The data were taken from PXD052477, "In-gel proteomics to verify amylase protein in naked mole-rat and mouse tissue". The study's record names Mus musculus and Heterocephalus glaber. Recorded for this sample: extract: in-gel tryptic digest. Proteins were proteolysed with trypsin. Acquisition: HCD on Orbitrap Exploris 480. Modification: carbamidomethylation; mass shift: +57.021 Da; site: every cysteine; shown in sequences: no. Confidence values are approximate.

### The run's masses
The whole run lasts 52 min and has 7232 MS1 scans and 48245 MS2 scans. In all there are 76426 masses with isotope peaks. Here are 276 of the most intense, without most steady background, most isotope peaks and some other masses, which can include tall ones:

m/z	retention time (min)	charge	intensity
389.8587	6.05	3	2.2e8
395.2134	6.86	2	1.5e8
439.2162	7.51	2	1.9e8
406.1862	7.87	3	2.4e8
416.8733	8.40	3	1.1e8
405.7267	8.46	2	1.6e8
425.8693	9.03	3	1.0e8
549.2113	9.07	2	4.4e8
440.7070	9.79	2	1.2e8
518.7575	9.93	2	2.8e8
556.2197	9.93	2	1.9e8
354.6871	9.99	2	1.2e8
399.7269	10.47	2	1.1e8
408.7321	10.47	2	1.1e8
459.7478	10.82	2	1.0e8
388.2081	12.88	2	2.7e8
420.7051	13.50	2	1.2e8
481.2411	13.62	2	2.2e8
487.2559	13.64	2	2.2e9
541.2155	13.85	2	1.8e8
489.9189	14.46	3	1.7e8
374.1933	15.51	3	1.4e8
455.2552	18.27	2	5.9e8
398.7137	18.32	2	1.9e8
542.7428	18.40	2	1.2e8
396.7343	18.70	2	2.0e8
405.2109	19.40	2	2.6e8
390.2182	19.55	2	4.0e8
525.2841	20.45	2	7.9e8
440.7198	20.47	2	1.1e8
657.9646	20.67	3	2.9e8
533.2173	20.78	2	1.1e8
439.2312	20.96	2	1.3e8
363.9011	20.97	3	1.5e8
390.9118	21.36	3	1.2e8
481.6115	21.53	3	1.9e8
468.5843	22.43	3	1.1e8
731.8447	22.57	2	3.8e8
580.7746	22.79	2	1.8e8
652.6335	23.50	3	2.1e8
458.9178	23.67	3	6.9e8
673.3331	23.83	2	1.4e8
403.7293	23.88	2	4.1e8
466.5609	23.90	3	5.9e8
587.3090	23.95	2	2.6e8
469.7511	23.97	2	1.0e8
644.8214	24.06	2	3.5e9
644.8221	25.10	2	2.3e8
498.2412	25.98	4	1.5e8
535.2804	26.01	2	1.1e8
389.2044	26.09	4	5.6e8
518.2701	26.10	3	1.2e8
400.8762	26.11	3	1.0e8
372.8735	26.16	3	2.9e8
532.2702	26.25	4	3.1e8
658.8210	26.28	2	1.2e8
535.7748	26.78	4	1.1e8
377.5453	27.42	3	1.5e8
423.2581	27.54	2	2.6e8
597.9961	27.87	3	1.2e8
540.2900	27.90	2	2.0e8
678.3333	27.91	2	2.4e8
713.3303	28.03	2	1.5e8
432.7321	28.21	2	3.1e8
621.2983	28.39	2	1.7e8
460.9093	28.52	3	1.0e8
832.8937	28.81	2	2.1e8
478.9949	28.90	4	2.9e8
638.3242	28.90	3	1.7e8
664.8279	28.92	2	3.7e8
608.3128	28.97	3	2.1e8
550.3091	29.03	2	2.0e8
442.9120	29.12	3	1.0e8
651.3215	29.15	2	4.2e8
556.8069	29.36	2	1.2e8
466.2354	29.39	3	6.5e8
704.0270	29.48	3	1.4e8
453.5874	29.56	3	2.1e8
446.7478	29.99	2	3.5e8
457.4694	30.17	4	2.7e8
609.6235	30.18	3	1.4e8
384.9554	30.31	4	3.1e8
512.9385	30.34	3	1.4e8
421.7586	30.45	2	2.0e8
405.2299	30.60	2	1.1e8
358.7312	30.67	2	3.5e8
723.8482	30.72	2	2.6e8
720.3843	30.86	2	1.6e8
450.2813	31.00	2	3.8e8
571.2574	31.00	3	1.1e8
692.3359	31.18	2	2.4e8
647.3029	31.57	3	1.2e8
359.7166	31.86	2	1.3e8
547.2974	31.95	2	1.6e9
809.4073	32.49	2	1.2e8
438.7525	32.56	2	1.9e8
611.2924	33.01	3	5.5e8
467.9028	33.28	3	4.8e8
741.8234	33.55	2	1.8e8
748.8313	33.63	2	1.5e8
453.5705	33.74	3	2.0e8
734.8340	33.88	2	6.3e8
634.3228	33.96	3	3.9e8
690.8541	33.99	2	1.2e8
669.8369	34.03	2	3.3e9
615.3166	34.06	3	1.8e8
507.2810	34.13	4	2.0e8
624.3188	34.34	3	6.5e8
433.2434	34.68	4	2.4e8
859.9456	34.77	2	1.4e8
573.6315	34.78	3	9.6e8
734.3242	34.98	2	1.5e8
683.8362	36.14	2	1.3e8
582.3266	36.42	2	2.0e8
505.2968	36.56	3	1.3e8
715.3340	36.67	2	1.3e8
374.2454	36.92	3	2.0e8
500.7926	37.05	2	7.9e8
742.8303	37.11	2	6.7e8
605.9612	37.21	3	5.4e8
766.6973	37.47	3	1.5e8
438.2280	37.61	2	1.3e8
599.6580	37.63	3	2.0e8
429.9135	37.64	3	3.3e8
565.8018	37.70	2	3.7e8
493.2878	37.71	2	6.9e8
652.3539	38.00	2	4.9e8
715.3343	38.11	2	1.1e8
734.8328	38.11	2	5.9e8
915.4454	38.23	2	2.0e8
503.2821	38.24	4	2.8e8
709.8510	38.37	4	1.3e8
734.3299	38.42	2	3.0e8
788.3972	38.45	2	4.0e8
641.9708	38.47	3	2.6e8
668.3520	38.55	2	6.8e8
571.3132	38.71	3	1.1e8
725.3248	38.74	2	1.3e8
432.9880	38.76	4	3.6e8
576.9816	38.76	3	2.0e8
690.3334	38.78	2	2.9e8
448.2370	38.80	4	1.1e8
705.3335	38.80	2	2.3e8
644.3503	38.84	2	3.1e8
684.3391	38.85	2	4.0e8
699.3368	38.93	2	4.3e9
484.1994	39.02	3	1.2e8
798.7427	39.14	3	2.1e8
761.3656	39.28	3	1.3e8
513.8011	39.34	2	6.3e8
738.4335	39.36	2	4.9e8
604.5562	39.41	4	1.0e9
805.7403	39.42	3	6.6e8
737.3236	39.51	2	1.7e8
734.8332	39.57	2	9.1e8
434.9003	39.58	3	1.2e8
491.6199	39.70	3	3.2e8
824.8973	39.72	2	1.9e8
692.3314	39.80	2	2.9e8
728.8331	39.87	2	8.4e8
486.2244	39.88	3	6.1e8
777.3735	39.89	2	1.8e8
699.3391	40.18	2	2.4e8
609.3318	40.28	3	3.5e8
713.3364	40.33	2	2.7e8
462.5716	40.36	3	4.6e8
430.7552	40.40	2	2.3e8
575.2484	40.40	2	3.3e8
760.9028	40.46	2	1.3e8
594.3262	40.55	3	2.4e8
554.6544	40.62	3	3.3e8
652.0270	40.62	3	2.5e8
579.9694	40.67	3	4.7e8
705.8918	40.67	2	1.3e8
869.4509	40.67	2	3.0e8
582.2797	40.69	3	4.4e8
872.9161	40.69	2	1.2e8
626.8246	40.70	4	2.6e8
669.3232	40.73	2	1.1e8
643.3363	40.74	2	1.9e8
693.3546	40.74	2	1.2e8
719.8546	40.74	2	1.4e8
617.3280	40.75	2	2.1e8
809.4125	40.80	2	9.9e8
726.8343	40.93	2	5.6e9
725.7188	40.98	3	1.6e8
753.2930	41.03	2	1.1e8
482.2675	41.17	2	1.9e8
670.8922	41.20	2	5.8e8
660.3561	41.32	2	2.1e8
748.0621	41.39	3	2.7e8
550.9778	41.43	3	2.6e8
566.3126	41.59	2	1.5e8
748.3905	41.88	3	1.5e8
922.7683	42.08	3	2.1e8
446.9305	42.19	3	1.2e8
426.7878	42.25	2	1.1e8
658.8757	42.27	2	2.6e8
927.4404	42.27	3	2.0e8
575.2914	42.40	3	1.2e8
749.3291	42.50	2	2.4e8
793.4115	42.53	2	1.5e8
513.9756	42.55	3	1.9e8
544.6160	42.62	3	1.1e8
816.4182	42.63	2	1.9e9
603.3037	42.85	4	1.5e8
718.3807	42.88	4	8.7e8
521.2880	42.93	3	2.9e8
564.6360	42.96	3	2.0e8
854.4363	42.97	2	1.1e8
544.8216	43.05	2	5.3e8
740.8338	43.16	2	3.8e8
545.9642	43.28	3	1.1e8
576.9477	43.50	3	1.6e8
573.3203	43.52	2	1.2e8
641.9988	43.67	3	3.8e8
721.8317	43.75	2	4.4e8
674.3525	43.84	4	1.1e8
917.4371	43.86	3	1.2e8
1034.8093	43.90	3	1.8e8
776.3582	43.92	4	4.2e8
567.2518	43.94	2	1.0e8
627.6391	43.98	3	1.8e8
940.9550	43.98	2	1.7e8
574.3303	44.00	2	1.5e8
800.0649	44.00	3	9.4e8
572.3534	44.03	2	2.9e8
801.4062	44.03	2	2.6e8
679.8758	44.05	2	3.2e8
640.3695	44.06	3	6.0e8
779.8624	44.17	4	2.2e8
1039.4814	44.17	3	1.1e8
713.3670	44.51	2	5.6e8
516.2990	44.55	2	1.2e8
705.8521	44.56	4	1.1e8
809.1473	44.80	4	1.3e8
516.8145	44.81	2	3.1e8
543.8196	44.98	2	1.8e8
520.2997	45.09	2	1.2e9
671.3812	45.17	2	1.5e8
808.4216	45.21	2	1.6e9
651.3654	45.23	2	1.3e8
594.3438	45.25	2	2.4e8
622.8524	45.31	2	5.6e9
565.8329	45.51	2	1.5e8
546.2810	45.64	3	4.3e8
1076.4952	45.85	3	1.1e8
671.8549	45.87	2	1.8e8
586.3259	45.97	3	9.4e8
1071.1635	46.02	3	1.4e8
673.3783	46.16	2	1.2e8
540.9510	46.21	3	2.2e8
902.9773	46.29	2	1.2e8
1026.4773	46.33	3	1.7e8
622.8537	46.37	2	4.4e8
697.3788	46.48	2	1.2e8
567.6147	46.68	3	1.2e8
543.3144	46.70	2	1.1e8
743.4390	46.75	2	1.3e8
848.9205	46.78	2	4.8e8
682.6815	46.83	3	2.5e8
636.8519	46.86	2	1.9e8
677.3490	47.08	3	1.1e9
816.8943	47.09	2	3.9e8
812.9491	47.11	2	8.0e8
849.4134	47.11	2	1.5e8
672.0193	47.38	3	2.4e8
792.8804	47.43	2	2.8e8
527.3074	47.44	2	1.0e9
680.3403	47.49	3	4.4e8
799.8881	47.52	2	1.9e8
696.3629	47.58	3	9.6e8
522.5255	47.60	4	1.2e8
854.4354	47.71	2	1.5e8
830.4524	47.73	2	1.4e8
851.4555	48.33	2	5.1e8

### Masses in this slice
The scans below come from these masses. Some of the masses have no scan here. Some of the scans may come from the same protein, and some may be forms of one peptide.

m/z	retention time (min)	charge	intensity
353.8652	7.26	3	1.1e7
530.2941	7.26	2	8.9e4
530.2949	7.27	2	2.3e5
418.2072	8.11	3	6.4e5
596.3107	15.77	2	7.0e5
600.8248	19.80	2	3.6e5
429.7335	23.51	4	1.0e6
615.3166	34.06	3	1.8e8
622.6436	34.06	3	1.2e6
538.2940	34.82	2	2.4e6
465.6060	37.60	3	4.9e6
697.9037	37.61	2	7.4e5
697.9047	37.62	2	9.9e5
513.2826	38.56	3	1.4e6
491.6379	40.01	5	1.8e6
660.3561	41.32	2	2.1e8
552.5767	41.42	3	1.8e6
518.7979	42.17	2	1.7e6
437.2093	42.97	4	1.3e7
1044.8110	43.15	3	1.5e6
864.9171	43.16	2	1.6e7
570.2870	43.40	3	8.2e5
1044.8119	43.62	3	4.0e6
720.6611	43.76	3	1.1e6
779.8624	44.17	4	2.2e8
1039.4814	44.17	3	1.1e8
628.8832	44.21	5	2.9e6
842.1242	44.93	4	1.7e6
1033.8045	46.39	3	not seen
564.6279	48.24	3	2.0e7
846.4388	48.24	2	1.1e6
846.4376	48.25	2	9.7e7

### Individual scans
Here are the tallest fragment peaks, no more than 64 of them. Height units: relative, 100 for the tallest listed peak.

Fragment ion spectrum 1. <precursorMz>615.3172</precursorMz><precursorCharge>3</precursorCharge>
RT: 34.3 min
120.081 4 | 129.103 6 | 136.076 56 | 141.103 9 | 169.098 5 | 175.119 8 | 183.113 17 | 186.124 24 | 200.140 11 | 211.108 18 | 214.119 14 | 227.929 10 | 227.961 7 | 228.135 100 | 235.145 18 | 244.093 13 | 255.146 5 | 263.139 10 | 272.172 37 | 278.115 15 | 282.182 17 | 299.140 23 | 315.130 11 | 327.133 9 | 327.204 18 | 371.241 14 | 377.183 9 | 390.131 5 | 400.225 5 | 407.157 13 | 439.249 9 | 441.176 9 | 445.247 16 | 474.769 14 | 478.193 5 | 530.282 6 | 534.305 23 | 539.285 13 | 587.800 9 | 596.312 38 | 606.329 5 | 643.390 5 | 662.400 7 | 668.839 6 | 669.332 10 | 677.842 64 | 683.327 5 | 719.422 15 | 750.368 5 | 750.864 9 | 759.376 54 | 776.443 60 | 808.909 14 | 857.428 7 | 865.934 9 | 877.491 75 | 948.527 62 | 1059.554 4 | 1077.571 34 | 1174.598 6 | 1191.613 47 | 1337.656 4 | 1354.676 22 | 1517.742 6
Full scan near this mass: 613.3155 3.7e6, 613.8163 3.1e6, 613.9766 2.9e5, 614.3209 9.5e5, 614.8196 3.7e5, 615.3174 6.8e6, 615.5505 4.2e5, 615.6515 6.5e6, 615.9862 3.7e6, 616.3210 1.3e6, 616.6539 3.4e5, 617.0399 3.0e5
Best hit: INVYYNEATGGKYVPR
Probability correct: 0.99
Protein: Tubulin beta-4B chain (Tubb4b, P68372, Mus musculus)
Peak assignments: 136.08: immonium Y, 175.12: y1, 186.12: y3++, 200.14: a2, 211.11: b2-NH3, 214.12: int NV, 228.14: b2, 235.15: int VY-CO, 244.09: int NE, 255.15: y2-NH3, 263.14: int VY, 272.17: y2, 278.12: int YN, 299.14: int YY-CO, 315.13: int NEA, 327.13: int YY, 327.20: b3, 371.24: y3, 377.18: int NVY, 407.16: int YNE, 439.25: y8++, 441.18: int YYN, 474.77: y9++, 478.19: int YNEA, 530.28: y10-H2O++, 534.31: y4, 539.29: y10++, 587.80: y11-NH3++, 596.31: y11++, 662.40: y5, 668.84: y12-H2O++, 669.33: y12-NH3++, 677.84: y12++, 719.42: y6, 750.37: y13-H2O++, 750.86: y13-NH3++, 759.38: y13++, 776.44: y7, 808.91: y14++, 865.93: y15++, 877.49: y8, 948.53: y9, 1059.55: y10-H2O, 1077.57: y10, 1174.60: y11-NH3, 1191.61: y11, 1337.66: y12-NH3, 1354.68: y12, 1517.74: y13

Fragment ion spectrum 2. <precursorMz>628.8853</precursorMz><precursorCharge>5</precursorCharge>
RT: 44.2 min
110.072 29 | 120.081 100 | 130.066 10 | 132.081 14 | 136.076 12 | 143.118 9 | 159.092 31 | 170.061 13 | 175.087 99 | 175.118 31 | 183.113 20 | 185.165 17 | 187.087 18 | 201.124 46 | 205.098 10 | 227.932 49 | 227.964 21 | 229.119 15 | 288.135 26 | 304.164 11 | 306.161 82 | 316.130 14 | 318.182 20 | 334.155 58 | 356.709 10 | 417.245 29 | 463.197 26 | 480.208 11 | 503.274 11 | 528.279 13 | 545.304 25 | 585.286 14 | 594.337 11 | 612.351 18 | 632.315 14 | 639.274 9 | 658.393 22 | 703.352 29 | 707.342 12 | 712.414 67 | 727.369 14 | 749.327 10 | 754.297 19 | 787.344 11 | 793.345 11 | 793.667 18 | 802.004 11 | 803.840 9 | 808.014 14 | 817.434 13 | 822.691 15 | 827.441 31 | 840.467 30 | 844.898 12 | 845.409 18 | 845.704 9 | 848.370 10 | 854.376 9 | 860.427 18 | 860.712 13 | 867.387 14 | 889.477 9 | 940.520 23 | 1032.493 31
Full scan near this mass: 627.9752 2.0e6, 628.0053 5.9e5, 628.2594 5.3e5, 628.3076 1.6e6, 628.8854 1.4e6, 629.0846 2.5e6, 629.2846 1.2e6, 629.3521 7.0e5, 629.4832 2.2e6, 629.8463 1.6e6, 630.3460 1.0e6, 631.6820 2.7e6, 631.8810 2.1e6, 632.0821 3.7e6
Best hit: FWEVISDEHGIDPTGTYHGDSDLQLER plus an aluminium ion in place of three protons (+23.958 Da), site not determined
Probability correct: 0.90
Protein: Tubulin beta-4B chain (Tubb4b, P68372, Mus musculus) (or a close relative)
Peak assignments: 110.07: immonium H, 120.08: immonium F, 136.08: immonium Y, 159.09: immonium W, 175.12: y1, 304.16: y2, 306.16: a2, 334.16: b2, 417.25: y3, 463.20: b3, 528.28: y4-NH3, 545.30: y4, 585.29: y10++, 658.39: y5, 793.67: y21+++, 822.69: y22+++, 844.90: y15++, 854.38: b15++, 1032.49: y9

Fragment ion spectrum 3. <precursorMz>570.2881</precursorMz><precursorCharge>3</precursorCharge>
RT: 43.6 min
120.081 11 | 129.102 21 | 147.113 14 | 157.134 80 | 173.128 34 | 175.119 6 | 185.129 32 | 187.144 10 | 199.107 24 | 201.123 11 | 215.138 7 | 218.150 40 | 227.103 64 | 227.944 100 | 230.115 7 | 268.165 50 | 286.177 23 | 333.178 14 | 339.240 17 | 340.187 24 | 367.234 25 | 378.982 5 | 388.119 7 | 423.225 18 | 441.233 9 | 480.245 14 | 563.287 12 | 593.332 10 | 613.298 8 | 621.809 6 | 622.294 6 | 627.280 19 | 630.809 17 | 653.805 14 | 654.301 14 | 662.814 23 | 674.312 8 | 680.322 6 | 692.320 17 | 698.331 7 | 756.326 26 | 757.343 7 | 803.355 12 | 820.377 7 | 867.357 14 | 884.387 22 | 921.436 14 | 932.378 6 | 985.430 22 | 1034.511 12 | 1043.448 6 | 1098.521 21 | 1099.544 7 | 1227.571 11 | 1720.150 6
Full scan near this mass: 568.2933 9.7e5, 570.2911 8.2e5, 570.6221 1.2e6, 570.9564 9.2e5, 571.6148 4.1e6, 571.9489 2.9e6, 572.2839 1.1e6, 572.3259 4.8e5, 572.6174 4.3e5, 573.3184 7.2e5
Best hit: ALTVPELTQQ[+0.9840]M[+15.9949]FDAK
Probability correct: 0.98
Protein: Tubulin beta-4B chain (Tubb4b, P68372, Mus musculus) (or a close relative)
Peak assignments: 120.08: immonium F, 129.10: y1-H2O, 147.11: y1, 157.13: a2, 185.13: b2, 187.14: int LT-CO, 199.11: int PE-CO, 201.12: y2-NH3, 215.14: int LT, 218.15: y2, 227.10: int PE, 230.12: int TQ, 268.17: b3-H2O, 286.18: b3, 333.18: y3, 340.19: int PEL, 367.23: b4-H2O, 441.23: int PELT, 480.25: y4, 563.29: y5-CH4SO, 593.33: b6-H2O, 627.28: y5, 630.81: y11-CH4SO++, 653.81: y11-H2O++, 654.30: y11-NH3++, 662.81: y11++, 756.33: y6, 867.36: y7-NH3, 884.39: y7, 921.44: y8-CH4SO, 985.43: y8, 1098.52: y9, 1227.57: y10

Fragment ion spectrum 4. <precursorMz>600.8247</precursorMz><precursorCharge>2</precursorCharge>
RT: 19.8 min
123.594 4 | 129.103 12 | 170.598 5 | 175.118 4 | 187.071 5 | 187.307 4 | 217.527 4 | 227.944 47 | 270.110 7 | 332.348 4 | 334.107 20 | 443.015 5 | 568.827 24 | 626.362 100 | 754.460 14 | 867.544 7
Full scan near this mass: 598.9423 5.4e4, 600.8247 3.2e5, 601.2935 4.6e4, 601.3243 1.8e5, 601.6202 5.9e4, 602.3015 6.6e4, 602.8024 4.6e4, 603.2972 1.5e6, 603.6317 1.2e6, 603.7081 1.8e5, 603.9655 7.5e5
Best hit: DAM[+15.9949]LKPAPVSR
Probability correct: 0.99
Protein: Septin-9 (Sept9, A0AAX6PV95, Heterocephalus glaber)
Peak assignments: 175.12: y1, 187.07: b2, 270.11: b3-CH4SO, 334.11: b3, 568.83: precursor-CH4SO++, 626.36: y6, 754.46: y7, 867.54: y8

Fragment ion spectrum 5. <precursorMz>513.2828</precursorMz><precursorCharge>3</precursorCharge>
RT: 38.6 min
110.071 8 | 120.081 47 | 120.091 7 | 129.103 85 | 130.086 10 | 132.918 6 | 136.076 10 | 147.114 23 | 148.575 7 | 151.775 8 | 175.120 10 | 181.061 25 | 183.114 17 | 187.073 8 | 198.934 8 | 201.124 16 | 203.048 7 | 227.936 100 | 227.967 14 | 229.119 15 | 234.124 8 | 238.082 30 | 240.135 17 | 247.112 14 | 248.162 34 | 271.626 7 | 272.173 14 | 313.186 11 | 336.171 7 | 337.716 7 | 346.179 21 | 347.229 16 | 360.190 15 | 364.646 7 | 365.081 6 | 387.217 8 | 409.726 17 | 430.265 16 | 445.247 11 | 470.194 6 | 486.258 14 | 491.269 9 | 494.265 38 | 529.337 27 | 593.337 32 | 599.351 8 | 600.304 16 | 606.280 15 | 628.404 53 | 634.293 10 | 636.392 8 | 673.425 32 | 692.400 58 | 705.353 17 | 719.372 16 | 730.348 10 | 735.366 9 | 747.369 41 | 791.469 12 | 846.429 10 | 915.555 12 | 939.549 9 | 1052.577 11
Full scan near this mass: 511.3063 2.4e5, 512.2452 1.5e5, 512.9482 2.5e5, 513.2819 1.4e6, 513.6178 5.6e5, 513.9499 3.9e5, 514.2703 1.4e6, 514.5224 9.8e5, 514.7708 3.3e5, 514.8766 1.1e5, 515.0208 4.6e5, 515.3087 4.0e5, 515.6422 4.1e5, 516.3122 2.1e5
Best hit: IDEKNFVVVM[+15.9949]VTK
Probability correct: 0.99
Protein: UV excision repair protein RAD23 homolog A (Rad23a, P54726, Mus musculus) (or a close relative)
Peak assignments: 120.08: immonium F, 129.10: y1-H2O, 130.09: y1-NH3, 147.11: y1, 201.12: a2, 229.12: b2, 248.16: y2, 346.18: int VVM[+15.9949], 347.23: y3, 430.27: y4-CH4SO, 445.25: int VVVM[+15.9949], 486.26: b4, 494.27: y4, 529.34: y5-CH4SO, 593.34: y5, 600.30: b5, 628.40: y6-CH4SO, 692.40: y6, 719.37: a6, 730.35: b6-NH3, 747.37: b6, 791.47: y7, 846.43: b7, 1052.58: y9

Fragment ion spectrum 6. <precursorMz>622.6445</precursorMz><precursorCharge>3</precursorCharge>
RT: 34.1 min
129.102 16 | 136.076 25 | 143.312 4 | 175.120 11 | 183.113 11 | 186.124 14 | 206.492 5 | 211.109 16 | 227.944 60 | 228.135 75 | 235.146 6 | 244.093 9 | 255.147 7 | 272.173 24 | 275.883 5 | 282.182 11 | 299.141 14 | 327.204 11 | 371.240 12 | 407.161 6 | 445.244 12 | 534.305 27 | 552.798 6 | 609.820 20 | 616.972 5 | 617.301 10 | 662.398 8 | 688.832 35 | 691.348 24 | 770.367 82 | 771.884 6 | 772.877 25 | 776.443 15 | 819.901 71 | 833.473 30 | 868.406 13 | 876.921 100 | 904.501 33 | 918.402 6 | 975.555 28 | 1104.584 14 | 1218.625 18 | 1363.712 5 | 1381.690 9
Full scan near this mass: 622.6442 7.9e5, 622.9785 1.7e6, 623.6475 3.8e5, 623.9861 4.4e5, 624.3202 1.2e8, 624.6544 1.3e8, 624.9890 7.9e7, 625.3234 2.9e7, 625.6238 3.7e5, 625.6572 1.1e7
Relative to scan 1, the neutral mass is about 21.98 Da heavier. Recurring here: scan 1's b3, y1, y2, y3, y3++, y4, y5 and y7. Moved by the same mass, divided by the ion's charge: scan 1's y12++ to 688.83, y13++ to 770.37, y14++ to 819.90, y15++ to 876.92.
Best hit: INVYYNEATGGKYVPR with a sodium ion in place of a proton (+21.982 Da); the site is not settled
Probability correct: 0.90
Protein: Tubulin beta-4B chain (Tubb4b, P68372, Mus musculus)
Peak assignments: 136.08: immonium Y, 175.12: y1, 186.12: y3++, 211.11: b2-NH3, 228.14: b2, 255.15: y2-NH3, 272.17: y2, 327.20: b3, 371.24: y3, 534.31: y4, 616.97: precursor-NH3+++, 617.30: precursor-NH3+++ iso1, 662.40: y5, 688.83: y12++, 770.37: y13++, 776.44: y7, 819.90: y14++, 868.41: y15-NH3++, 876.92: y15++, 918.40: b7

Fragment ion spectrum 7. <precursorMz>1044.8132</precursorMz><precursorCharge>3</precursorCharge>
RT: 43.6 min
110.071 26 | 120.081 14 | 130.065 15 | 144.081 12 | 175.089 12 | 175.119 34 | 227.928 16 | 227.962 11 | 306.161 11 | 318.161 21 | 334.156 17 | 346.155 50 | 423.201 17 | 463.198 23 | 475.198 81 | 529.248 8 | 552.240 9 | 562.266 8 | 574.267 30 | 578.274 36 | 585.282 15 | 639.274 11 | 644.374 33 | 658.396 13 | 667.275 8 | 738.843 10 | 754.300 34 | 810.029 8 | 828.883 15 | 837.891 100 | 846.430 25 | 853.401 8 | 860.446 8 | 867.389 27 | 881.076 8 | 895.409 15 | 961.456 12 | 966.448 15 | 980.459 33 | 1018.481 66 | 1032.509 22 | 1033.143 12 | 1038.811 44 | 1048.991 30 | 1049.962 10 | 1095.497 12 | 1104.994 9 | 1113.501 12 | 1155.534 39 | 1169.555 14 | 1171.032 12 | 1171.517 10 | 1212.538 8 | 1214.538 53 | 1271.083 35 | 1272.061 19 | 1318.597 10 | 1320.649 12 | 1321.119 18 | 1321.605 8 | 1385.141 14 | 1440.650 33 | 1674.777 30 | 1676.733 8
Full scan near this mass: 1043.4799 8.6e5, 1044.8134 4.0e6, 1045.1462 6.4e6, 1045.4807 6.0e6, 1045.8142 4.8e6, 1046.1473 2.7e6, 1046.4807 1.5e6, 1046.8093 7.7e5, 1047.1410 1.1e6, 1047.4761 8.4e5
Best hit: FWEVISDEH[+15.9949]GIDPTGTYHGDSDLQLER
Probability correct: 0.20
Next best: FWEVISDEHGIDP[+15.9949]TGTYHGDSDLQLER (0.15)
Too few site-determining ions to place the modification firmly.
Protein: Tubulin beta-4B chain (Tubb4b, P68372, Mus musculus) (or a close relative), if the peptide is right
Peak assignments for the leading candidate: 110.07: immonium H, 120.08: immonium F, 175.12: y1, 306.16: a2, 334.16: b2, 463.20: b3, 562.27: b4, 585.28: y10++, 860.45: y7, 1038.81: precursor-H2O+++, 1169.56: y10

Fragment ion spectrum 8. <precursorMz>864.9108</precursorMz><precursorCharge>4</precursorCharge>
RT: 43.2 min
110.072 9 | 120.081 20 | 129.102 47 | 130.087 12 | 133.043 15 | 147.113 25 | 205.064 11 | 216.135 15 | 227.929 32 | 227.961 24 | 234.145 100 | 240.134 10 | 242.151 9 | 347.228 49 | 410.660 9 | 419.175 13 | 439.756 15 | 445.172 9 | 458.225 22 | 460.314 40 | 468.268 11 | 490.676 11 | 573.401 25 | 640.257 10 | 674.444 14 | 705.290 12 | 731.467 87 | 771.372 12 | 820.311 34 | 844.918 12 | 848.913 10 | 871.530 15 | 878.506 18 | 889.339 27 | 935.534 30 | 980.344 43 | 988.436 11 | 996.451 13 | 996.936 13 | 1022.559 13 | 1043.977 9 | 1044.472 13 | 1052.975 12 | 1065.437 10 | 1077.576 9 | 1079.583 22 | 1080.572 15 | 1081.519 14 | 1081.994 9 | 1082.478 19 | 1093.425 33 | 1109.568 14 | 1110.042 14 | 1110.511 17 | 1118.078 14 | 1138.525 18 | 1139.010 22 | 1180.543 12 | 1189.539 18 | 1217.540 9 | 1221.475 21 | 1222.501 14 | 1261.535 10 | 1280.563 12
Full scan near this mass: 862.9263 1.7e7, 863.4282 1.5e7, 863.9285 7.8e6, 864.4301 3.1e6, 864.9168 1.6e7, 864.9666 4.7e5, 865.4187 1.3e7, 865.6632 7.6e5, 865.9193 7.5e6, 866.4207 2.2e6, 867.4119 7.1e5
Best hit: KEAESCDCLQGFQLTHSLGGGTGSGM[+15.9949]GTLLISK via the M+1 peak
Probability correct: 0.60
Next best: KEAESCDCLQ[+0.9840]GFQLTHSLGGGTGSGM[+15.9949]GTLLISK (0.25)
Protein: Tubulin beta-4B chain (Tubb4b, P68372, Mus musculus) (or a close relative)
Peak assignments for the leading candidate: 110.07: immonium H, 120.08: immonium F, 129.10: y1-H2O, 130.09: y1-NH3, 133.04: immonium C(cam), 147.11: y1, 205.06: int GM[+15.9949], 216.14: y2-H2O, 234.15: y2, 240.13: b2-H2O, 242.15: int LQ, 347.23: y3, 410.66: b7++, 439.76: y8++, 458.23: b4, 460.31: y4, 468.27: y9++, 490.68: b8++, 573.40: y5, 674.44: y6, 705.29: b6, 731.47: y7, 820.31: b7, 871.53: y9-CH4SO, 878.51: y8, 935.53: y9, 980.34: b8, 996.45: b17++, 1022.56: y10, 1043.98: b18-H2O++, 1044.47: b18-NH3++, 1052.98: b18++, 1065.44: a9, 1079.58: y11, 1080.57: y22-H2O++, 1093.43: b9, 1109.57: y23-NH3++, 1118.08: y23++, 1138.53: b21++, 1217.54: b23++, 1221.48: b10, 1280.56: b25-H2O++

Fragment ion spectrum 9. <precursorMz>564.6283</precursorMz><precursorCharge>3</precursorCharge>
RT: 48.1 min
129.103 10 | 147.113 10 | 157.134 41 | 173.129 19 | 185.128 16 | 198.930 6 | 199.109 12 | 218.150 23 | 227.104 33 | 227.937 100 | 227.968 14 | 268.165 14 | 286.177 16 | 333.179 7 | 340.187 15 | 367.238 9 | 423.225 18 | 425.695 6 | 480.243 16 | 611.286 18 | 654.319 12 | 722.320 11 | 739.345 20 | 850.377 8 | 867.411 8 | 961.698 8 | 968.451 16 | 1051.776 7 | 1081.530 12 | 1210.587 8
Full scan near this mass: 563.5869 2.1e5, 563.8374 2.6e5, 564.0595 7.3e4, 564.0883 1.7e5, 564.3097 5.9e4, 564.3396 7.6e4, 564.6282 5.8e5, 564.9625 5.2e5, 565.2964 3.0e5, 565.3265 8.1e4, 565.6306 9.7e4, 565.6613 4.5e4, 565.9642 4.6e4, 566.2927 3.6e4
Against scan 3, the neutral mass is about 16.98 Da lighter. Shared peaks include scan 3's b2, b3, y1, y2, y3 and y4. Moved by the same mass: scan 3's y6 to 739.35, y7 to 867.41, y8 to 968.45, y9 to 1081.53, y10 to 1210.59.
Best hit: ALTVPELTQQMFDAK
Probability correct: 0.99
Protein: Tubulin beta-4B chain (Tubb4b, P68372, Mus musculus) (or a close relative)
Peak assignments: 129.10: y1-H2O, 147.11: y1, 157.13: a2, 185.13: b2, 199.11: int PE-CO, 218.15: y2, 227.10: int PE, 268.17: b3-H2O, 286.18: b3, 333.18: y3, 340.19: int PEL, 367.24: b4-H2O, 425.70: y7-NH3++, 480.24: y4, 611.29: y5, 654.32: y11++, 722.32: y6-NH3, 739.35: y6, 850.38: y7-NH3, 867.41: y7, 968.45: y8, 1081.53: y9, 1210.59: y10

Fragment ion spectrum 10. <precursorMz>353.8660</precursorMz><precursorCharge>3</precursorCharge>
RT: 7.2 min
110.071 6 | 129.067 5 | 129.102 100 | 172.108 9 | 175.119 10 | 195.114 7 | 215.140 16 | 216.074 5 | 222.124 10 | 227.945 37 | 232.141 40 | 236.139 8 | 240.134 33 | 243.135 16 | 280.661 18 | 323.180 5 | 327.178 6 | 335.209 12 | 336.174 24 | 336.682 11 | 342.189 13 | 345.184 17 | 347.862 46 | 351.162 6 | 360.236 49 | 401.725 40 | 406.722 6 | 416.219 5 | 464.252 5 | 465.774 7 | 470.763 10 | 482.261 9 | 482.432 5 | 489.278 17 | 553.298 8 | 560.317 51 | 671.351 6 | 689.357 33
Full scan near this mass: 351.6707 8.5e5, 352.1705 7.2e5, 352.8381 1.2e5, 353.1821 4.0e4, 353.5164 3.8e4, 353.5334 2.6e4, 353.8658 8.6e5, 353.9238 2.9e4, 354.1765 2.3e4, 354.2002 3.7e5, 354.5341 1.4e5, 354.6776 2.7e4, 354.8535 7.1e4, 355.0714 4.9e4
Best hit: EKIEAEKGR
Probability correct: 0.99
Protein: UV excision repair protein RAD23 homolog A (Rad23a, P54726, Mus musculus)
Peak assignments: 172.11: y3-NH3++, 175.12: y1, 215.14: int IE-CO, 232.14: y2, 236.14: y4-H2O++, 240.13: b2-H2O, 243.14: int IE, 280.66: y5++, 336.17: y6-H2O++, 345.18: y6++, 347.86: precursor-H2O+++, 360.24: y3, 401.73: y7++, 465.77: y8++, 482.26: b4-H2O, 489.28: y4, 553.30: b5-H2O, 560.32: y5, 671.35: y6-H2O, 689.36: y6

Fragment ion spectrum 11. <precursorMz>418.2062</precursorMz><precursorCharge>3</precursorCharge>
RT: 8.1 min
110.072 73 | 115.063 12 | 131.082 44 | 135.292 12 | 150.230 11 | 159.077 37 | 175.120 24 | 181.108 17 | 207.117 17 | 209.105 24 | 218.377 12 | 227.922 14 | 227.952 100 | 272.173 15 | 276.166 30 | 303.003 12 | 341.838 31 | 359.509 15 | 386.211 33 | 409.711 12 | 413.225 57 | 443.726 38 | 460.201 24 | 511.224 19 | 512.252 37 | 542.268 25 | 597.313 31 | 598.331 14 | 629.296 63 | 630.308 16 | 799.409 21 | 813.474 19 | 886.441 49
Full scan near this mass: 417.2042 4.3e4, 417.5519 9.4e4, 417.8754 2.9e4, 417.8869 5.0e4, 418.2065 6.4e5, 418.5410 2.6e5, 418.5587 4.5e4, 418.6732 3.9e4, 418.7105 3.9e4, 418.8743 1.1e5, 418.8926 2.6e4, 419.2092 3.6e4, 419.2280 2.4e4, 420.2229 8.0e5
Best hit: SAAHSGLSEHTR
Probability correct: 0.99
Protein: mitogen-activated protein kinase kinase kinase (Map3k13, A0AAX6SS54, Heterocephalus glaber)
Peak assignments: 110.07: immonium H, 131.08: a2, 159.08: b2, 175.12: y1, 181.11: int AH-CO, 207.12: y3++, 209.11: int AH, 276.17: y2, 341.84: y9+++, 413.23: y3, 443.73: y8++, 511.22: b6, 512.25: y9++, 542.27: y4, 629.30: y5, 799.41: y7, 886.44: y8

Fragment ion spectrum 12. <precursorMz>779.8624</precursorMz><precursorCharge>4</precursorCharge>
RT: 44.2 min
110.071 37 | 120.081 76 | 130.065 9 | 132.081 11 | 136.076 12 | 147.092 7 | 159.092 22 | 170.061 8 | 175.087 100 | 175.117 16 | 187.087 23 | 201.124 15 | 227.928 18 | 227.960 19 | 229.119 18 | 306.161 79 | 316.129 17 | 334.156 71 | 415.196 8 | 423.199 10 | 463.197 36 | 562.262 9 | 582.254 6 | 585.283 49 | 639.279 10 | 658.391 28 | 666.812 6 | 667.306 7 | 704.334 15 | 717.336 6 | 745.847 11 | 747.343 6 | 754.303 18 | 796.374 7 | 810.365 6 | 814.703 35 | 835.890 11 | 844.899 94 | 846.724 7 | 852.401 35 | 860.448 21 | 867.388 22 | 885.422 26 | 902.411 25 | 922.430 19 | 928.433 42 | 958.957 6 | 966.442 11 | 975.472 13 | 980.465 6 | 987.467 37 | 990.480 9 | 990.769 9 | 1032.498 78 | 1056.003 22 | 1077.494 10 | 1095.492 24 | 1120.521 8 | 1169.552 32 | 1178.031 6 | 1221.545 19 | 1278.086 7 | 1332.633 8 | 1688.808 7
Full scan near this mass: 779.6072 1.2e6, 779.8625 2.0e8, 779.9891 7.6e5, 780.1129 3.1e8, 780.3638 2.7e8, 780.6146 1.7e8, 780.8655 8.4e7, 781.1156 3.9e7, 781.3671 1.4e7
Relative to scan 2, this peptide measures about 23.97 Da lighter. Recurring here: scan 2's b2, b3, y1, y5, y9, y10++ and y15++. Shifted by that mass, divided by the ion's charge: that scan's y22+++ to 814.70.
Best hit: FWEVISDEHGIDPTGTYHGDSDLQLER
Probability correct: 0.99
Protein: Tubulin beta-4B chain (Tubb4b, P68372, Mus musculus) (or a close relative)
Peak assignments: 110.07: immonium H, 120.08: immonium F, 136.08: immonium Y, 159.09: immonium W, 175.12: y1, 201.12: int IS, 229.12: int EV, 306.16: a2, 316.13: int WE, 334.16: b2, 415.20: int WEV, 423.20: int HGID, 463.20: b3, 562.26: b4, 585.28: y10++, 658.39: y5, 666.81: y11++, 704.33: y19+++, 717.34: y12++, 745.85: y13++, 747.34: y20+++, 796.37: y14++, 814.70: y22+++, 835.89: y15-H2O++, 844.90: y15++, 852.40: y23+++, 860.45: y7, 885.42: y24+++, 902.41: y16++, 928.43: y25+++, 958.96: y17++, 975.47: y8, 987.47: y18++, 1032.50: y9, 1056.00: y19++, 1120.52: y20++, 1169.55: y10, 1178.03: y21++, 1221.55: y22++, 1278.09: y23++, 1332.63: y11, 1688.81: y15

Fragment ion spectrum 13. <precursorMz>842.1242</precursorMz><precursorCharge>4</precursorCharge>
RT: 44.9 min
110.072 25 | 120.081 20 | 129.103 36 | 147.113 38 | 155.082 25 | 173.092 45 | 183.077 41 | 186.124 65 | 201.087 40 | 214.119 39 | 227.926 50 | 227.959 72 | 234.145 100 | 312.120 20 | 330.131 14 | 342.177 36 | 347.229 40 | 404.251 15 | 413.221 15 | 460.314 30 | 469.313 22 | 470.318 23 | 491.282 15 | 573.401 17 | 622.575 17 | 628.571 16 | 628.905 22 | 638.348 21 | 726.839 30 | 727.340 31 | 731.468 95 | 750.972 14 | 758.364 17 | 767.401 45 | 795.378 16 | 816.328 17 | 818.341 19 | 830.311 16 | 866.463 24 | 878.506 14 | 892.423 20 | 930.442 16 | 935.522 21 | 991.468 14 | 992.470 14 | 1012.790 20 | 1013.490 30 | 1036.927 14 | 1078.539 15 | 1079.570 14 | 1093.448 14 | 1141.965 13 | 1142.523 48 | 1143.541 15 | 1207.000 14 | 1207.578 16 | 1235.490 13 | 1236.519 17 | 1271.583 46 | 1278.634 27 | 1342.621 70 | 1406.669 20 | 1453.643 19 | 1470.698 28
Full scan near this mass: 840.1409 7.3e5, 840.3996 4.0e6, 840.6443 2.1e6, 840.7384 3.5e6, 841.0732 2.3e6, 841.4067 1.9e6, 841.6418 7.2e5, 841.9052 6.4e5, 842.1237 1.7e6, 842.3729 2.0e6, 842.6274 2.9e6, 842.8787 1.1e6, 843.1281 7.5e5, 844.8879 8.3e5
Best hit: none found

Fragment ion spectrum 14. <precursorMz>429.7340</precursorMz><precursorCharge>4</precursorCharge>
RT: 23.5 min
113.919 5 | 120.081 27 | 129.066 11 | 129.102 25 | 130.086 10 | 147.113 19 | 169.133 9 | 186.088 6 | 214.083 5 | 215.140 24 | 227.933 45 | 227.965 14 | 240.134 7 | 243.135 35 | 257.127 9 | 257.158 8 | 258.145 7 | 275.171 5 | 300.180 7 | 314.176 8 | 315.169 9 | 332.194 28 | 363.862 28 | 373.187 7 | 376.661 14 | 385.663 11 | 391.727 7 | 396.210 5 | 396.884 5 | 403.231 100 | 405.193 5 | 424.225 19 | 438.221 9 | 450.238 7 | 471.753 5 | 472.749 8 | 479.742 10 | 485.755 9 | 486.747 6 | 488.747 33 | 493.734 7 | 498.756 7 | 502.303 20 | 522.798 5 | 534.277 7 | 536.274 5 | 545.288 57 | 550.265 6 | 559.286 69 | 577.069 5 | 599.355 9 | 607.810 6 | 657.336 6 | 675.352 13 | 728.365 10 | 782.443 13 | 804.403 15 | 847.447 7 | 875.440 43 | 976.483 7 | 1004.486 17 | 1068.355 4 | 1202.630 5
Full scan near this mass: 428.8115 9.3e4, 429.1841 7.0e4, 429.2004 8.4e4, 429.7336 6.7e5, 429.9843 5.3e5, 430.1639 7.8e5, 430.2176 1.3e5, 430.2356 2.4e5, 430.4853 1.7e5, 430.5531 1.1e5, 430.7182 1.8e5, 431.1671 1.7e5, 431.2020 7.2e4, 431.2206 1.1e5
Best hit: IEAEKGRDAFPVAGQK
Probability correct: 0.99
Protein: UV excision repair protein RAD23 homolog A (Rad23a, P54726, Mus musculus)
Peak assignments: 120.08: immonium F, 129.07: int AG, 129.10: y1-H2O, 130.09: y1-NH3, 147.11: y1, 186.09: int GQ, 215.14: a2, 243.14: b2, 257.13: int AGQ, 258.15: y2-NH3, 275.17: y2, 300.18: y6++, 314.18: b3, 315.17: y3-NH3, 332.19: y3, 373.19: b10+++, 403.23: y4, 450.24: b8++, 485.76: b9++, 502.30: y5, 536.27: y10-NH3++, 559.29: b10++, 599.36: y6, 607.81: b11++, 657.34: b12++

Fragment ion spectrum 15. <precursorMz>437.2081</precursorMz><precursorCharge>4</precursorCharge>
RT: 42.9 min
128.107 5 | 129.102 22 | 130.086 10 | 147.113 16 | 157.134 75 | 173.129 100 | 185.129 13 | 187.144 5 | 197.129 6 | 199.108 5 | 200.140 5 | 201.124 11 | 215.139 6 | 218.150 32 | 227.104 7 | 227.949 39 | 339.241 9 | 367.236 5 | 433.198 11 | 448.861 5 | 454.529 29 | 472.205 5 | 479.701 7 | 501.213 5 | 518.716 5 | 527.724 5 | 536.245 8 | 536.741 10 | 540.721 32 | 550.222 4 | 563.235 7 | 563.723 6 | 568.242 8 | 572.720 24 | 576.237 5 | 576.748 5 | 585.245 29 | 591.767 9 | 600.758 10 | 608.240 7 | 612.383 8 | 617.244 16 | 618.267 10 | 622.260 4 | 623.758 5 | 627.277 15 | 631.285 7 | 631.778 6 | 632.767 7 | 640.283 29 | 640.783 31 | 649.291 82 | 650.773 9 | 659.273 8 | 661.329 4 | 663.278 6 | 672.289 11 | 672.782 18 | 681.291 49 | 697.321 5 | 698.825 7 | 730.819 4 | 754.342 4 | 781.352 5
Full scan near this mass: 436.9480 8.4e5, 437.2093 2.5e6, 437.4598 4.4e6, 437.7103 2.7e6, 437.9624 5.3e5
Against scan 3, the neutral mass is about 36.96 Da heavier. Recurring here: scan 3's b2, y1, y2 and y5. Shifted by that mass, divided by the ion's charge: scan 3's y11++ to 681.29.
Best hit: ALTVPELTQQM[+15.9949]FDAK with a calcium ion in place of two protons (+37.947 Da); the site is not settled
Probability correct: 0.90
Protein: Tubulin beta-4B chain (Tubb4b, P68372, Mus musculus) (or a close relative)
Peak assignments: 129.10: y1-H2O, 130.09: y1-NH3, 147.11: y1, 157.13: a2, 185.13: b2, 200.14: y2-H2O, 201.12: y2-NH3, 218.15: y2, 367.24: b4-H2O, 433.20: y7-H2O++, 623.76: y10-H2O++, 627.28: y5, 631.29: b6-H2O, 632.77: y10++, 649.29: b6, 672.29: y11-H2O++, 672.78: y11-NH3++, 681.29: y11++, 698.83: y12-CH4SO++, 730.82: y12++, 781.35: y13++

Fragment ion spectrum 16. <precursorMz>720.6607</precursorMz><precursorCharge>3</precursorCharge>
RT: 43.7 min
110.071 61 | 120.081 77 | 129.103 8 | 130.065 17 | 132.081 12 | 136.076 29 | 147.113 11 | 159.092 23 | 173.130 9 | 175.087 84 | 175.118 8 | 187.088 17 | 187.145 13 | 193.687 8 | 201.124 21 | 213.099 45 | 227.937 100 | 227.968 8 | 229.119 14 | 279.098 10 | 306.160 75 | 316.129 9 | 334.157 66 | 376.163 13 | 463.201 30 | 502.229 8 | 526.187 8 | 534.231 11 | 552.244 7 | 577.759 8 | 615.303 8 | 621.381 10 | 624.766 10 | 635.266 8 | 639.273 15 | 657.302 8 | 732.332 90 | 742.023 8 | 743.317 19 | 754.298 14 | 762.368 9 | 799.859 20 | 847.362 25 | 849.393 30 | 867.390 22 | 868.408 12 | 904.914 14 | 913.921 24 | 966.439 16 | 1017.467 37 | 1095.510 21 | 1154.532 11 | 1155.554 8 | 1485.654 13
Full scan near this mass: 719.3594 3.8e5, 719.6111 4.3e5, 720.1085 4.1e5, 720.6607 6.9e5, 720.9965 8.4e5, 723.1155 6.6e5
Relative to scan 12, the neutral mass is about 956.46 Da lighter. Shared peaks include scan 12's b2 and b3. Moved by the same mass, divided by the ion's charge: that scan's y10 to 213.10 (y2 here), y11 to 376.16 (y3 here), y15 to 732.33 (y7 here), y19++ to 577.76 (y11++ here), y22++ to 743.32 (y14++ here).
Best hit: FWEVISDEHGIDPTGTYHG
Probability correct: 0.99
Protein: Tubulin beta-4B chain (Tubb4b, P68372, Mus musculus) (or a close relative)
Peak assignments: 110.07: immonium H, 120.08: immonium F, 136.08: immonium Y, 159.09: immonium W, 173.13: int IS-CO, 201.12: int IS, 213.10: y2, 229.12: int EV, 306.16: a2, 316.13: int WE, 334.16: b2, 376.16: y3, 463.20: b3, 534.23: y5, 577.76: y11++, 657.30: int PTGTYH, 732.33: y7, 743.32: y14++, 799.86: y15++, 847.36: y8, 849.39: y16++, 904.91: y17-H2O++, 913.92: y17++, 1017.47: y10, 1154.53: y11

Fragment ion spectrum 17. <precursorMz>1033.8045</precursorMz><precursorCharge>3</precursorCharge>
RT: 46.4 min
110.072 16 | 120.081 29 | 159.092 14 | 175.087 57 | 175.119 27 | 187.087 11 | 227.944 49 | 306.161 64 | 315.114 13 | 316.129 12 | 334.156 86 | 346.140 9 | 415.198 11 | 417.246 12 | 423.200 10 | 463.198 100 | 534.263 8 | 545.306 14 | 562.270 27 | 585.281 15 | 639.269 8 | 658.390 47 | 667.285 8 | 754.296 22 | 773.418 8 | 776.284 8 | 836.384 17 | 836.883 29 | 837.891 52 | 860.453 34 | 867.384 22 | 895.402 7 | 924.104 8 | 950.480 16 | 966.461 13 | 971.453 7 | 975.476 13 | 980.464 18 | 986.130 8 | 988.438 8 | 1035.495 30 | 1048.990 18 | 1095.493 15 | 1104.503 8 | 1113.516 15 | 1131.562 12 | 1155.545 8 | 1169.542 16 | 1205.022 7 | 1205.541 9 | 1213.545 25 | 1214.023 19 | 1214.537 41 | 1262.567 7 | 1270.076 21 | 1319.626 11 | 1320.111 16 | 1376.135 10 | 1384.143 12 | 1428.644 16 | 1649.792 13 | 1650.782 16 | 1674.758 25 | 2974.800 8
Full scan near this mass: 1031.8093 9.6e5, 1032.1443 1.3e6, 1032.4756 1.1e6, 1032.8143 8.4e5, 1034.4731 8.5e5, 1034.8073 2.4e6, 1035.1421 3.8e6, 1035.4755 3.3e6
Best hit: none found

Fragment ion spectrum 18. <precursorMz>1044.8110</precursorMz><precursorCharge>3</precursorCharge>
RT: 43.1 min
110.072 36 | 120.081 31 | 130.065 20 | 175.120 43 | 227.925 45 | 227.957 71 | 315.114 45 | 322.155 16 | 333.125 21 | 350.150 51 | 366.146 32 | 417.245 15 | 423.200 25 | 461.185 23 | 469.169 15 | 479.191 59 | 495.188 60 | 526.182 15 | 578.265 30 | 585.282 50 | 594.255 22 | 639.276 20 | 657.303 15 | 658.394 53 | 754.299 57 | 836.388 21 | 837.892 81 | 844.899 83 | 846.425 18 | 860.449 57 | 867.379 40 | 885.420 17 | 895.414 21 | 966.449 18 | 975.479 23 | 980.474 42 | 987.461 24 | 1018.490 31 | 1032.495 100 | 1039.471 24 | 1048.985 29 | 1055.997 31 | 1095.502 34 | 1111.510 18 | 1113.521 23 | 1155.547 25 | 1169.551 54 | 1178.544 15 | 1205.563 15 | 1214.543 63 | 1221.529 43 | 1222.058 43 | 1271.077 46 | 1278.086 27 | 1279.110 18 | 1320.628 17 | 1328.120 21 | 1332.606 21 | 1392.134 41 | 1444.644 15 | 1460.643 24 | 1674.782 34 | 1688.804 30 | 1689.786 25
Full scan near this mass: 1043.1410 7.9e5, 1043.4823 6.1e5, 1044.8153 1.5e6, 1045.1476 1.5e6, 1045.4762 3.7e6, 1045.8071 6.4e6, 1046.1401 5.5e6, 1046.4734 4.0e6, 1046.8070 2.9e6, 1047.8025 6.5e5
Compared with scan 12, this peptide measures about 15.99 Da heavier. The peaks in common include scan 12's y11, y15, y15++, y18++, y19++, y22++, y23++ and y24+++. Moved by the same mass: that scan's b2 to 350.15, b3 to 479.19, b4 to 578.27.
Best hit: FW[+15.9949]EVISDEHGIDPTGTYHGDSDLQLER
Probability correct: 0.75
Protein: Tubulin beta-4B chain (Tubb4b, P68372, Mus musculus) (or a close relative), if the peptide is right
Peak assignments: 110.07: immonium H, 120.08: immonium F, 175.12: y1, 322.16: a2, 350.15: b2, 417.25: y3, 423.20: int HGID, 461.19: b3-H2O, 469.17: int SDEH, 479.19: b3, 578.27: b4, 585.28: y10++, 657.30: int PTGTYH, 658.39: y5, 836.39: y15-NH3++, 844.90: y15++, 860.45: y7, 885.42: y24+++, 975.48: y8, 987.46: y18++, 1032.50: y9, 1056.00: y19++, 1111.51: y20-H2O++, 1169.55: y10, 1221.53: y22++, 1278.09: y23++, 1332.61: y11, 1392.13: y25++, 1444.64: b12, 1688.80: y15

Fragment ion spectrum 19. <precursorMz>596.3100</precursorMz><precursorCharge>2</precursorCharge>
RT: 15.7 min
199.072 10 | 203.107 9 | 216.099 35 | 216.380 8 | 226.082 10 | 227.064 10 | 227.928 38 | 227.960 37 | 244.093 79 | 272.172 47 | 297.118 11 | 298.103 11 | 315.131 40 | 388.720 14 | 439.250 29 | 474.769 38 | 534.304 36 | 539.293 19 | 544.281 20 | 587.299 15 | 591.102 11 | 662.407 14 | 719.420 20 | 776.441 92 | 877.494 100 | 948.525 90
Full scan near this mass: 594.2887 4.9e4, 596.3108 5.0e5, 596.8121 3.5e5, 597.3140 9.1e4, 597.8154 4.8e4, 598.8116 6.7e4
Compared with scan 1, the neutral mass is about 652.32 Da lighter. Recurring here: scan 1's y5, y6, y7, y8, y8++, y9, y9++ and y10++.
Best hit: NEATGGKYVPR
Probability correct: 0.99
Protein: Tubulin beta-4B chain (Tubb4b, P68372, Mus musculus) (or a close relative)
Peak assignments: 216.10: a2, 226.08: b2-H2O, 227.06: b2-NH3, 244.09: b2, 272.17: y2, 297.12: b3-H2O, 298.10: b3-NH3, 315.13: b3, 388.72: y7++, 439.25: y8++, 474.77: y9++, 534.30: y4, 539.29: y10++, 587.30: precursor-H2O++, 662.41: y5, 719.42: y6, 776.44: y7, 877.49: y8, 948.53: y9

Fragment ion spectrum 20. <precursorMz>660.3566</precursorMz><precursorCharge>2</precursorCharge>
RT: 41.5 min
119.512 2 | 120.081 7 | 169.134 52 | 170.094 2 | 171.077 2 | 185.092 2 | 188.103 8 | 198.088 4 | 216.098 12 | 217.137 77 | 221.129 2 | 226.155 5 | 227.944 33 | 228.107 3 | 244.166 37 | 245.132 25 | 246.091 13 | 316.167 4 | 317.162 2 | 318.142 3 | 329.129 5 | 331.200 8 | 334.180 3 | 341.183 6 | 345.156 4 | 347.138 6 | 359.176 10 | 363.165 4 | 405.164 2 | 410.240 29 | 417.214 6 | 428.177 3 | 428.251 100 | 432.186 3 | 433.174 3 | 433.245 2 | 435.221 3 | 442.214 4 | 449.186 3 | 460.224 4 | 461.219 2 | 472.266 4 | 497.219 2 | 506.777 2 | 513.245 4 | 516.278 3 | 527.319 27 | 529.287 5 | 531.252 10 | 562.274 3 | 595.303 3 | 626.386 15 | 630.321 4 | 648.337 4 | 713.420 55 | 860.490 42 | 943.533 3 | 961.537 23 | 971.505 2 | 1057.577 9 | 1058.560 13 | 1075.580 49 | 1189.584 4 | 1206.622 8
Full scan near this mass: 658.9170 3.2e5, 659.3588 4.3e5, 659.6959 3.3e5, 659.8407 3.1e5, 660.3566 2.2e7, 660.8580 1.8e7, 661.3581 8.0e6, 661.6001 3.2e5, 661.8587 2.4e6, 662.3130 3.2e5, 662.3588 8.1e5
Best hit: IMNTFSVVPSPK
Probability correct: 0.99
Protein: Tubulin beta-4B chain (Tubb4b, P68372, Mus musculus) (or a close relative)
Peak assignments: 120.08: immonium F, 185.09: int PS, 188.10: int NT-CO, 198.09: int NT-H2O, 216.10: int NT, 217.14: a2, 226.16: y2-H2O, 244.17: y2, 245.13: b2, 246.09: int MN, 316.17: int FSV-H2O, 329.13: int MNT-H2O, 331.20: y3, 334.18: int FSV, 345.16: int NTF-H2O, 347.14: int MNT, 359.18: b3, 363.17: int NTF, 410.24: y4-H2O, 428.25: y4, 433.25: int FSVV, 442.21: b4-H2O, 460.22: b4, 472.27: y9-H2O++, 527.32: y5, 529.29: y10-H2O++, 595.30: y11-NH3++, 626.39: y6, 713.42: y7, 860.49: y8, 943.53: y9-H2O, 961.54: y9, 971.51: b9-H2O, 1057.58: y10-H2O, 1058.56: y10-NH3, 1075.58: y10, 1189.58: y11-NH3, 1206.62: y11

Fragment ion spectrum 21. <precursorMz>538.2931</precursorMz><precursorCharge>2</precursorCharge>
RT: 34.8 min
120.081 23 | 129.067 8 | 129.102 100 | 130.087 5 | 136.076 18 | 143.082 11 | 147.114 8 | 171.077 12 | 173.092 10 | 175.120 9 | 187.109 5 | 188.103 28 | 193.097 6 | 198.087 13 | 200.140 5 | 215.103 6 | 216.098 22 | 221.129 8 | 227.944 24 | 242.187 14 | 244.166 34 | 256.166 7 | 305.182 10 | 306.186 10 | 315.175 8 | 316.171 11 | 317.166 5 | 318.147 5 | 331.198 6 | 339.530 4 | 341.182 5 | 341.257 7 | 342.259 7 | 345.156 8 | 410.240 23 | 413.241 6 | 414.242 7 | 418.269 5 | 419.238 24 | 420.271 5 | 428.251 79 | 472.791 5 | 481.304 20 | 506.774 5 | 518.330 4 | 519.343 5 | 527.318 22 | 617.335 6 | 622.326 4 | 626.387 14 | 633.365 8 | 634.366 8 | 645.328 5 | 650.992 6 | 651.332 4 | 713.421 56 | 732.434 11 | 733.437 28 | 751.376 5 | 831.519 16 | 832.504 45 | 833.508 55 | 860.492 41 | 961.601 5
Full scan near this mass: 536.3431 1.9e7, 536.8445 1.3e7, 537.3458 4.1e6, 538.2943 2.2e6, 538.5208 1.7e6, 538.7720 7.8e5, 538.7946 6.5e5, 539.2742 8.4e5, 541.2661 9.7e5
Relative to scan 20, this peptide measures about 244.13 Da lighter. Shared peaks include scan 20's y2, y3, y4, y5, y6, y7 and y8. Shifted by that mass: scan 20's b4 to 216.10 (b2 here).
Best hit: NTFSVVPSPK
Probability correct: 0.99
Protein: Tubulin beta-4B chain (Tubb4b, P68372, Mus musculus) (or a close relative)
Peak assignments: 120.08: immonium F, 129.10: y1-H2O, 130.09: y1-NH3, 147.11: y1, 188.10: a2, 198.09: b2-H2O, 216.10: b2, 244.17: y2, 305.18: y6-NH3++, 331.20: y3, 345.16: b3-H2O, 410.24: y4-H2O, 428.25: y4, 527.32: y5, 626.39: y6, 713.42: y7, 860.49: y8

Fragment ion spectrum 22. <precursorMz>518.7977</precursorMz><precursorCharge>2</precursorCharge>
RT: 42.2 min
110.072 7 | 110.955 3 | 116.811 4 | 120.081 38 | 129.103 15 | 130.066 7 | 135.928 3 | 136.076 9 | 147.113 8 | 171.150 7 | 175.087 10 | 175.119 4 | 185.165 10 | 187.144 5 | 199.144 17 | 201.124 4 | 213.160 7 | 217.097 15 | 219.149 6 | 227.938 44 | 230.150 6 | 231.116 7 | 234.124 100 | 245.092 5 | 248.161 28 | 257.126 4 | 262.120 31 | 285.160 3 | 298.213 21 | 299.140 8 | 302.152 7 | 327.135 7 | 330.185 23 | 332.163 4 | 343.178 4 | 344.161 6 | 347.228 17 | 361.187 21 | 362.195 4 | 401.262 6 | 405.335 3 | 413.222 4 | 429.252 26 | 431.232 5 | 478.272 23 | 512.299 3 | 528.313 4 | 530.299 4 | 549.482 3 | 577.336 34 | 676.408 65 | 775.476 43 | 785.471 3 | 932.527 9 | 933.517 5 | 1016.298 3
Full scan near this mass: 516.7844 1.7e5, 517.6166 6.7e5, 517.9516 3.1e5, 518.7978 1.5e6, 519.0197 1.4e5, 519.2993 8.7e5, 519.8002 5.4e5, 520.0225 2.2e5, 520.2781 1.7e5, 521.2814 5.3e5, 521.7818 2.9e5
Relative to scan 5, this peptide measures about 501.25 Da lighter. Recurring here: scan 5's y1, y2 and y3.
Best hit: NFVVVMVTK
Probability correct: 0.99
Protein: UV excision repair protein RAD23 homolog A (Rad23a, P54726, Mus musculus) (or a close relative)
Peak assignments: 120.08: immonium F, 129.10: y1-H2O, 147.11: y1, 171.15: int VV-CO, 199.14: int VV, 201.12: int VT, 230.15: y2-H2O, 231.12: int VM, 234.12: a2, 245.09: b2-NH3, 248.16: y2, 262.12: b2, 298.21: int VVV, 330.19: int VVM, 332.16: int MVT, 343.18: b3-H2O, 344.16: b3-NH3, 347.23: y3, 361.19: b3, 429.25: int VVVM, 431.23: int VMVT, 478.27: y4, 577.34: y5, 676.41: y6, 775.48: y7

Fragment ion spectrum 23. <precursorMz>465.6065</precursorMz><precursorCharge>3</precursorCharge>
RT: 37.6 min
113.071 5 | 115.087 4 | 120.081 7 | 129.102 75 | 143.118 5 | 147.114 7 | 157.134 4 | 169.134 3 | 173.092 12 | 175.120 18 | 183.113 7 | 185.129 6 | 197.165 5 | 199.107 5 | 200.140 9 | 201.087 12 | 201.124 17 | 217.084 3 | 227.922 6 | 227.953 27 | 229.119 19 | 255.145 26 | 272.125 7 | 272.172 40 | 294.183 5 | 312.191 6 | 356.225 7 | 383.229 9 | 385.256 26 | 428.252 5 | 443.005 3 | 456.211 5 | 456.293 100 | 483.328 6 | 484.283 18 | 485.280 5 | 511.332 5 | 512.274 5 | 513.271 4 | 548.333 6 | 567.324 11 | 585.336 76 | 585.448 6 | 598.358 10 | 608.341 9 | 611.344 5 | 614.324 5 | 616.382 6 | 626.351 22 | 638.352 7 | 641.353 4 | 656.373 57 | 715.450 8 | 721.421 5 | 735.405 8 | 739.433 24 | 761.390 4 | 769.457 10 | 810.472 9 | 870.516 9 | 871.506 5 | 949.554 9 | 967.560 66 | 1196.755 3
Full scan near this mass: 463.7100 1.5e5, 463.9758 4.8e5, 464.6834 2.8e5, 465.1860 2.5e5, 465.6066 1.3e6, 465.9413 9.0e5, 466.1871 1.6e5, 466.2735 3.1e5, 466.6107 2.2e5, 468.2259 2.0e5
Best hit: LDAKPTLAEALPR
Probability correct: 0.99
Protein: Septin-9 (Sept9, A0AAX6PV95, Heterocephalus glaber)
Peak assignments: 157.13: int LA-CO, 173.09: int AE-CO, 175.12: y1, 185.13: int LA, 199.11: int PT, 200.14: int AK, 201.09: int AE, 201.12: a2, 229.12: b2, 255.15: y2-NH3, 272.13: int AEA, 272.17: y2, 294.18: int PTL-H2O, 312.19: int PTL, 383.23: int PTLA, 385.26: y3, 428.25: b4, 456.29: y4, 484.28: y9++, 512.27: int PTLAE, 548.33: y10++, 567.32: y5-H2O, 585.34: y5, 598.36: a6, 608.34: b6-H2O, 626.35: b6, 656.37: y6, 721.42: b7-H2O, 739.43: b7, 769.46: y7, 810.47: b8, 949.55: y9-H2O, 967.56: y9

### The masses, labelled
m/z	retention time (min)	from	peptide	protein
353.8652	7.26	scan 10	EKIEAEKGR	Rad23a
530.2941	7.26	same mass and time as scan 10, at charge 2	EKIEAEKGR	Rad23a
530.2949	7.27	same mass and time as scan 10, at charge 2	EKIEAEKGR	Rad23a
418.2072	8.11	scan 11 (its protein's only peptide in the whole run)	SAAHSGLSEHTR	Map3k13 (rests on one peptide)
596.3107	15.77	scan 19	NEATGGKYVPR	Tubb4b (or a close relative)
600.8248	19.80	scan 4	DAM[+15.9949]LKPAPVSR	Sept9
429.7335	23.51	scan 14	IEAEKGRDAFPVAGQK	Rad23a
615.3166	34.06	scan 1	INVYYNEATGGKYVPR	Tubb4b
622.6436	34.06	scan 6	INVYYNEATGGKYVPR, carrying a sodium ion in place of a proton (+21.982 Da) at an undetermined site	Tubb4b
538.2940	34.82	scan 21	NTFSVVPSPK	Tubb4b (or a close relative)
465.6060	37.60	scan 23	LDAKPTLAEALPR	Sept9
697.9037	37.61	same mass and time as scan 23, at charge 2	LDAKPTLAEALPR	Sept9
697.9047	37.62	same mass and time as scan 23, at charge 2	LDAKPTLAEALPR	Sept9
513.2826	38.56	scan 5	IDEKNFVVVM[+15.9949]VTK	Rad23a (or a close relative)
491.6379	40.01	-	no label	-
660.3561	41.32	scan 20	IMNTFSVVPSPK	Tubb4b (or a close relative)
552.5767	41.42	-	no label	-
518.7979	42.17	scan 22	NFVVVMVTK	Rad23a (or a close relative)
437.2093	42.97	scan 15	ALTVPELTQQM[+15.9949]FDAK, carrying a calcium ion in place of two protons (+37.947 Da) at an undetermined site	Tubb4b (or a close relative)
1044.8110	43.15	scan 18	FW[+15.9949]EVISDEHGIDPTGTYHGDSDLQLER (uncertain)	Tubb4b (or a close relative), if the peptide is right
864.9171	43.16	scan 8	KEAESCDCLQGFQLTHSLGGGTGSGM[+15.9949]GTLLISK via the M+1 peak (modification uncertain)	Tubb4b (or a close relative)
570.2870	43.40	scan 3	ALTVPELTQQ[+0.9840]M[+15.9949]FDAK	Tubb4b (or a close relative)
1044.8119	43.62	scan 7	FWEVISDEH[+15.9949]GIDPTGTYHGDSDLQLER (only a guess)	Tubb4b (or a close relative), if the peptide is right
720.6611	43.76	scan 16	FWEVISDEHGIDPTGTYHG	Tubb4b (or a close relative)
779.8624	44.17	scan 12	FWEVISDEHGIDPTGTYHGDSDLQLER	Tubb4b (or a close relative)
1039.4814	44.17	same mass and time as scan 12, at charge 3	FWEVISDEHGIDPTGTYHGDSDLQLER	Tubb4b (or a close relative)
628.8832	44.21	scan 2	FWEVISDEHGIDPTGTYHGDSDLQLER with an aluminium ion in place of three protons (+23.958 Da); the site is not settled	Tubb4b (or a close relative)
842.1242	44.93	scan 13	no label	-
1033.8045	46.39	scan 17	no label	-
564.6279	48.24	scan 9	ALTVPELTQQMFDAK	Tubb4b (or a close relative)
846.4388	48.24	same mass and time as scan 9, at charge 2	ALTVPELTQQMFDAK	Tubb4b (or a close relative)
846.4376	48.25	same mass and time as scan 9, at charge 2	ALTVPELTQQMFDAK	Tubb4b (or a close relative)

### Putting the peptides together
- Scans 1, 2, 3, 6, 8, 9, 12, 15, 16, 19, 20 and 21: 8 peptides of Tubulin beta-4B chain (Tubb4b, P68372, Mus musculus). These scans cover residues 20-62, 122-154, 163-174 and 283-297 of its 445 residues. 7 of the peptides could also come from a close relative. Scans 7 and 18 may belong here too.
- Scans 4 and 23: 2 peptides of Septin-9 (Sept9, A0AAX6PV95, Heterocephalus glaber). These scans cover residues 223-235 and 256-266 of its 584 residues.
- Scans 5, 10, 14 and 22: 4 peptides of UV excision repair protein RAD23 homolog A (Rad23a, P54726, Mus musculus). These scans cover residues 30-47 and 66-78 of its 363 residues. 2 of the peptides could also come from a close relative.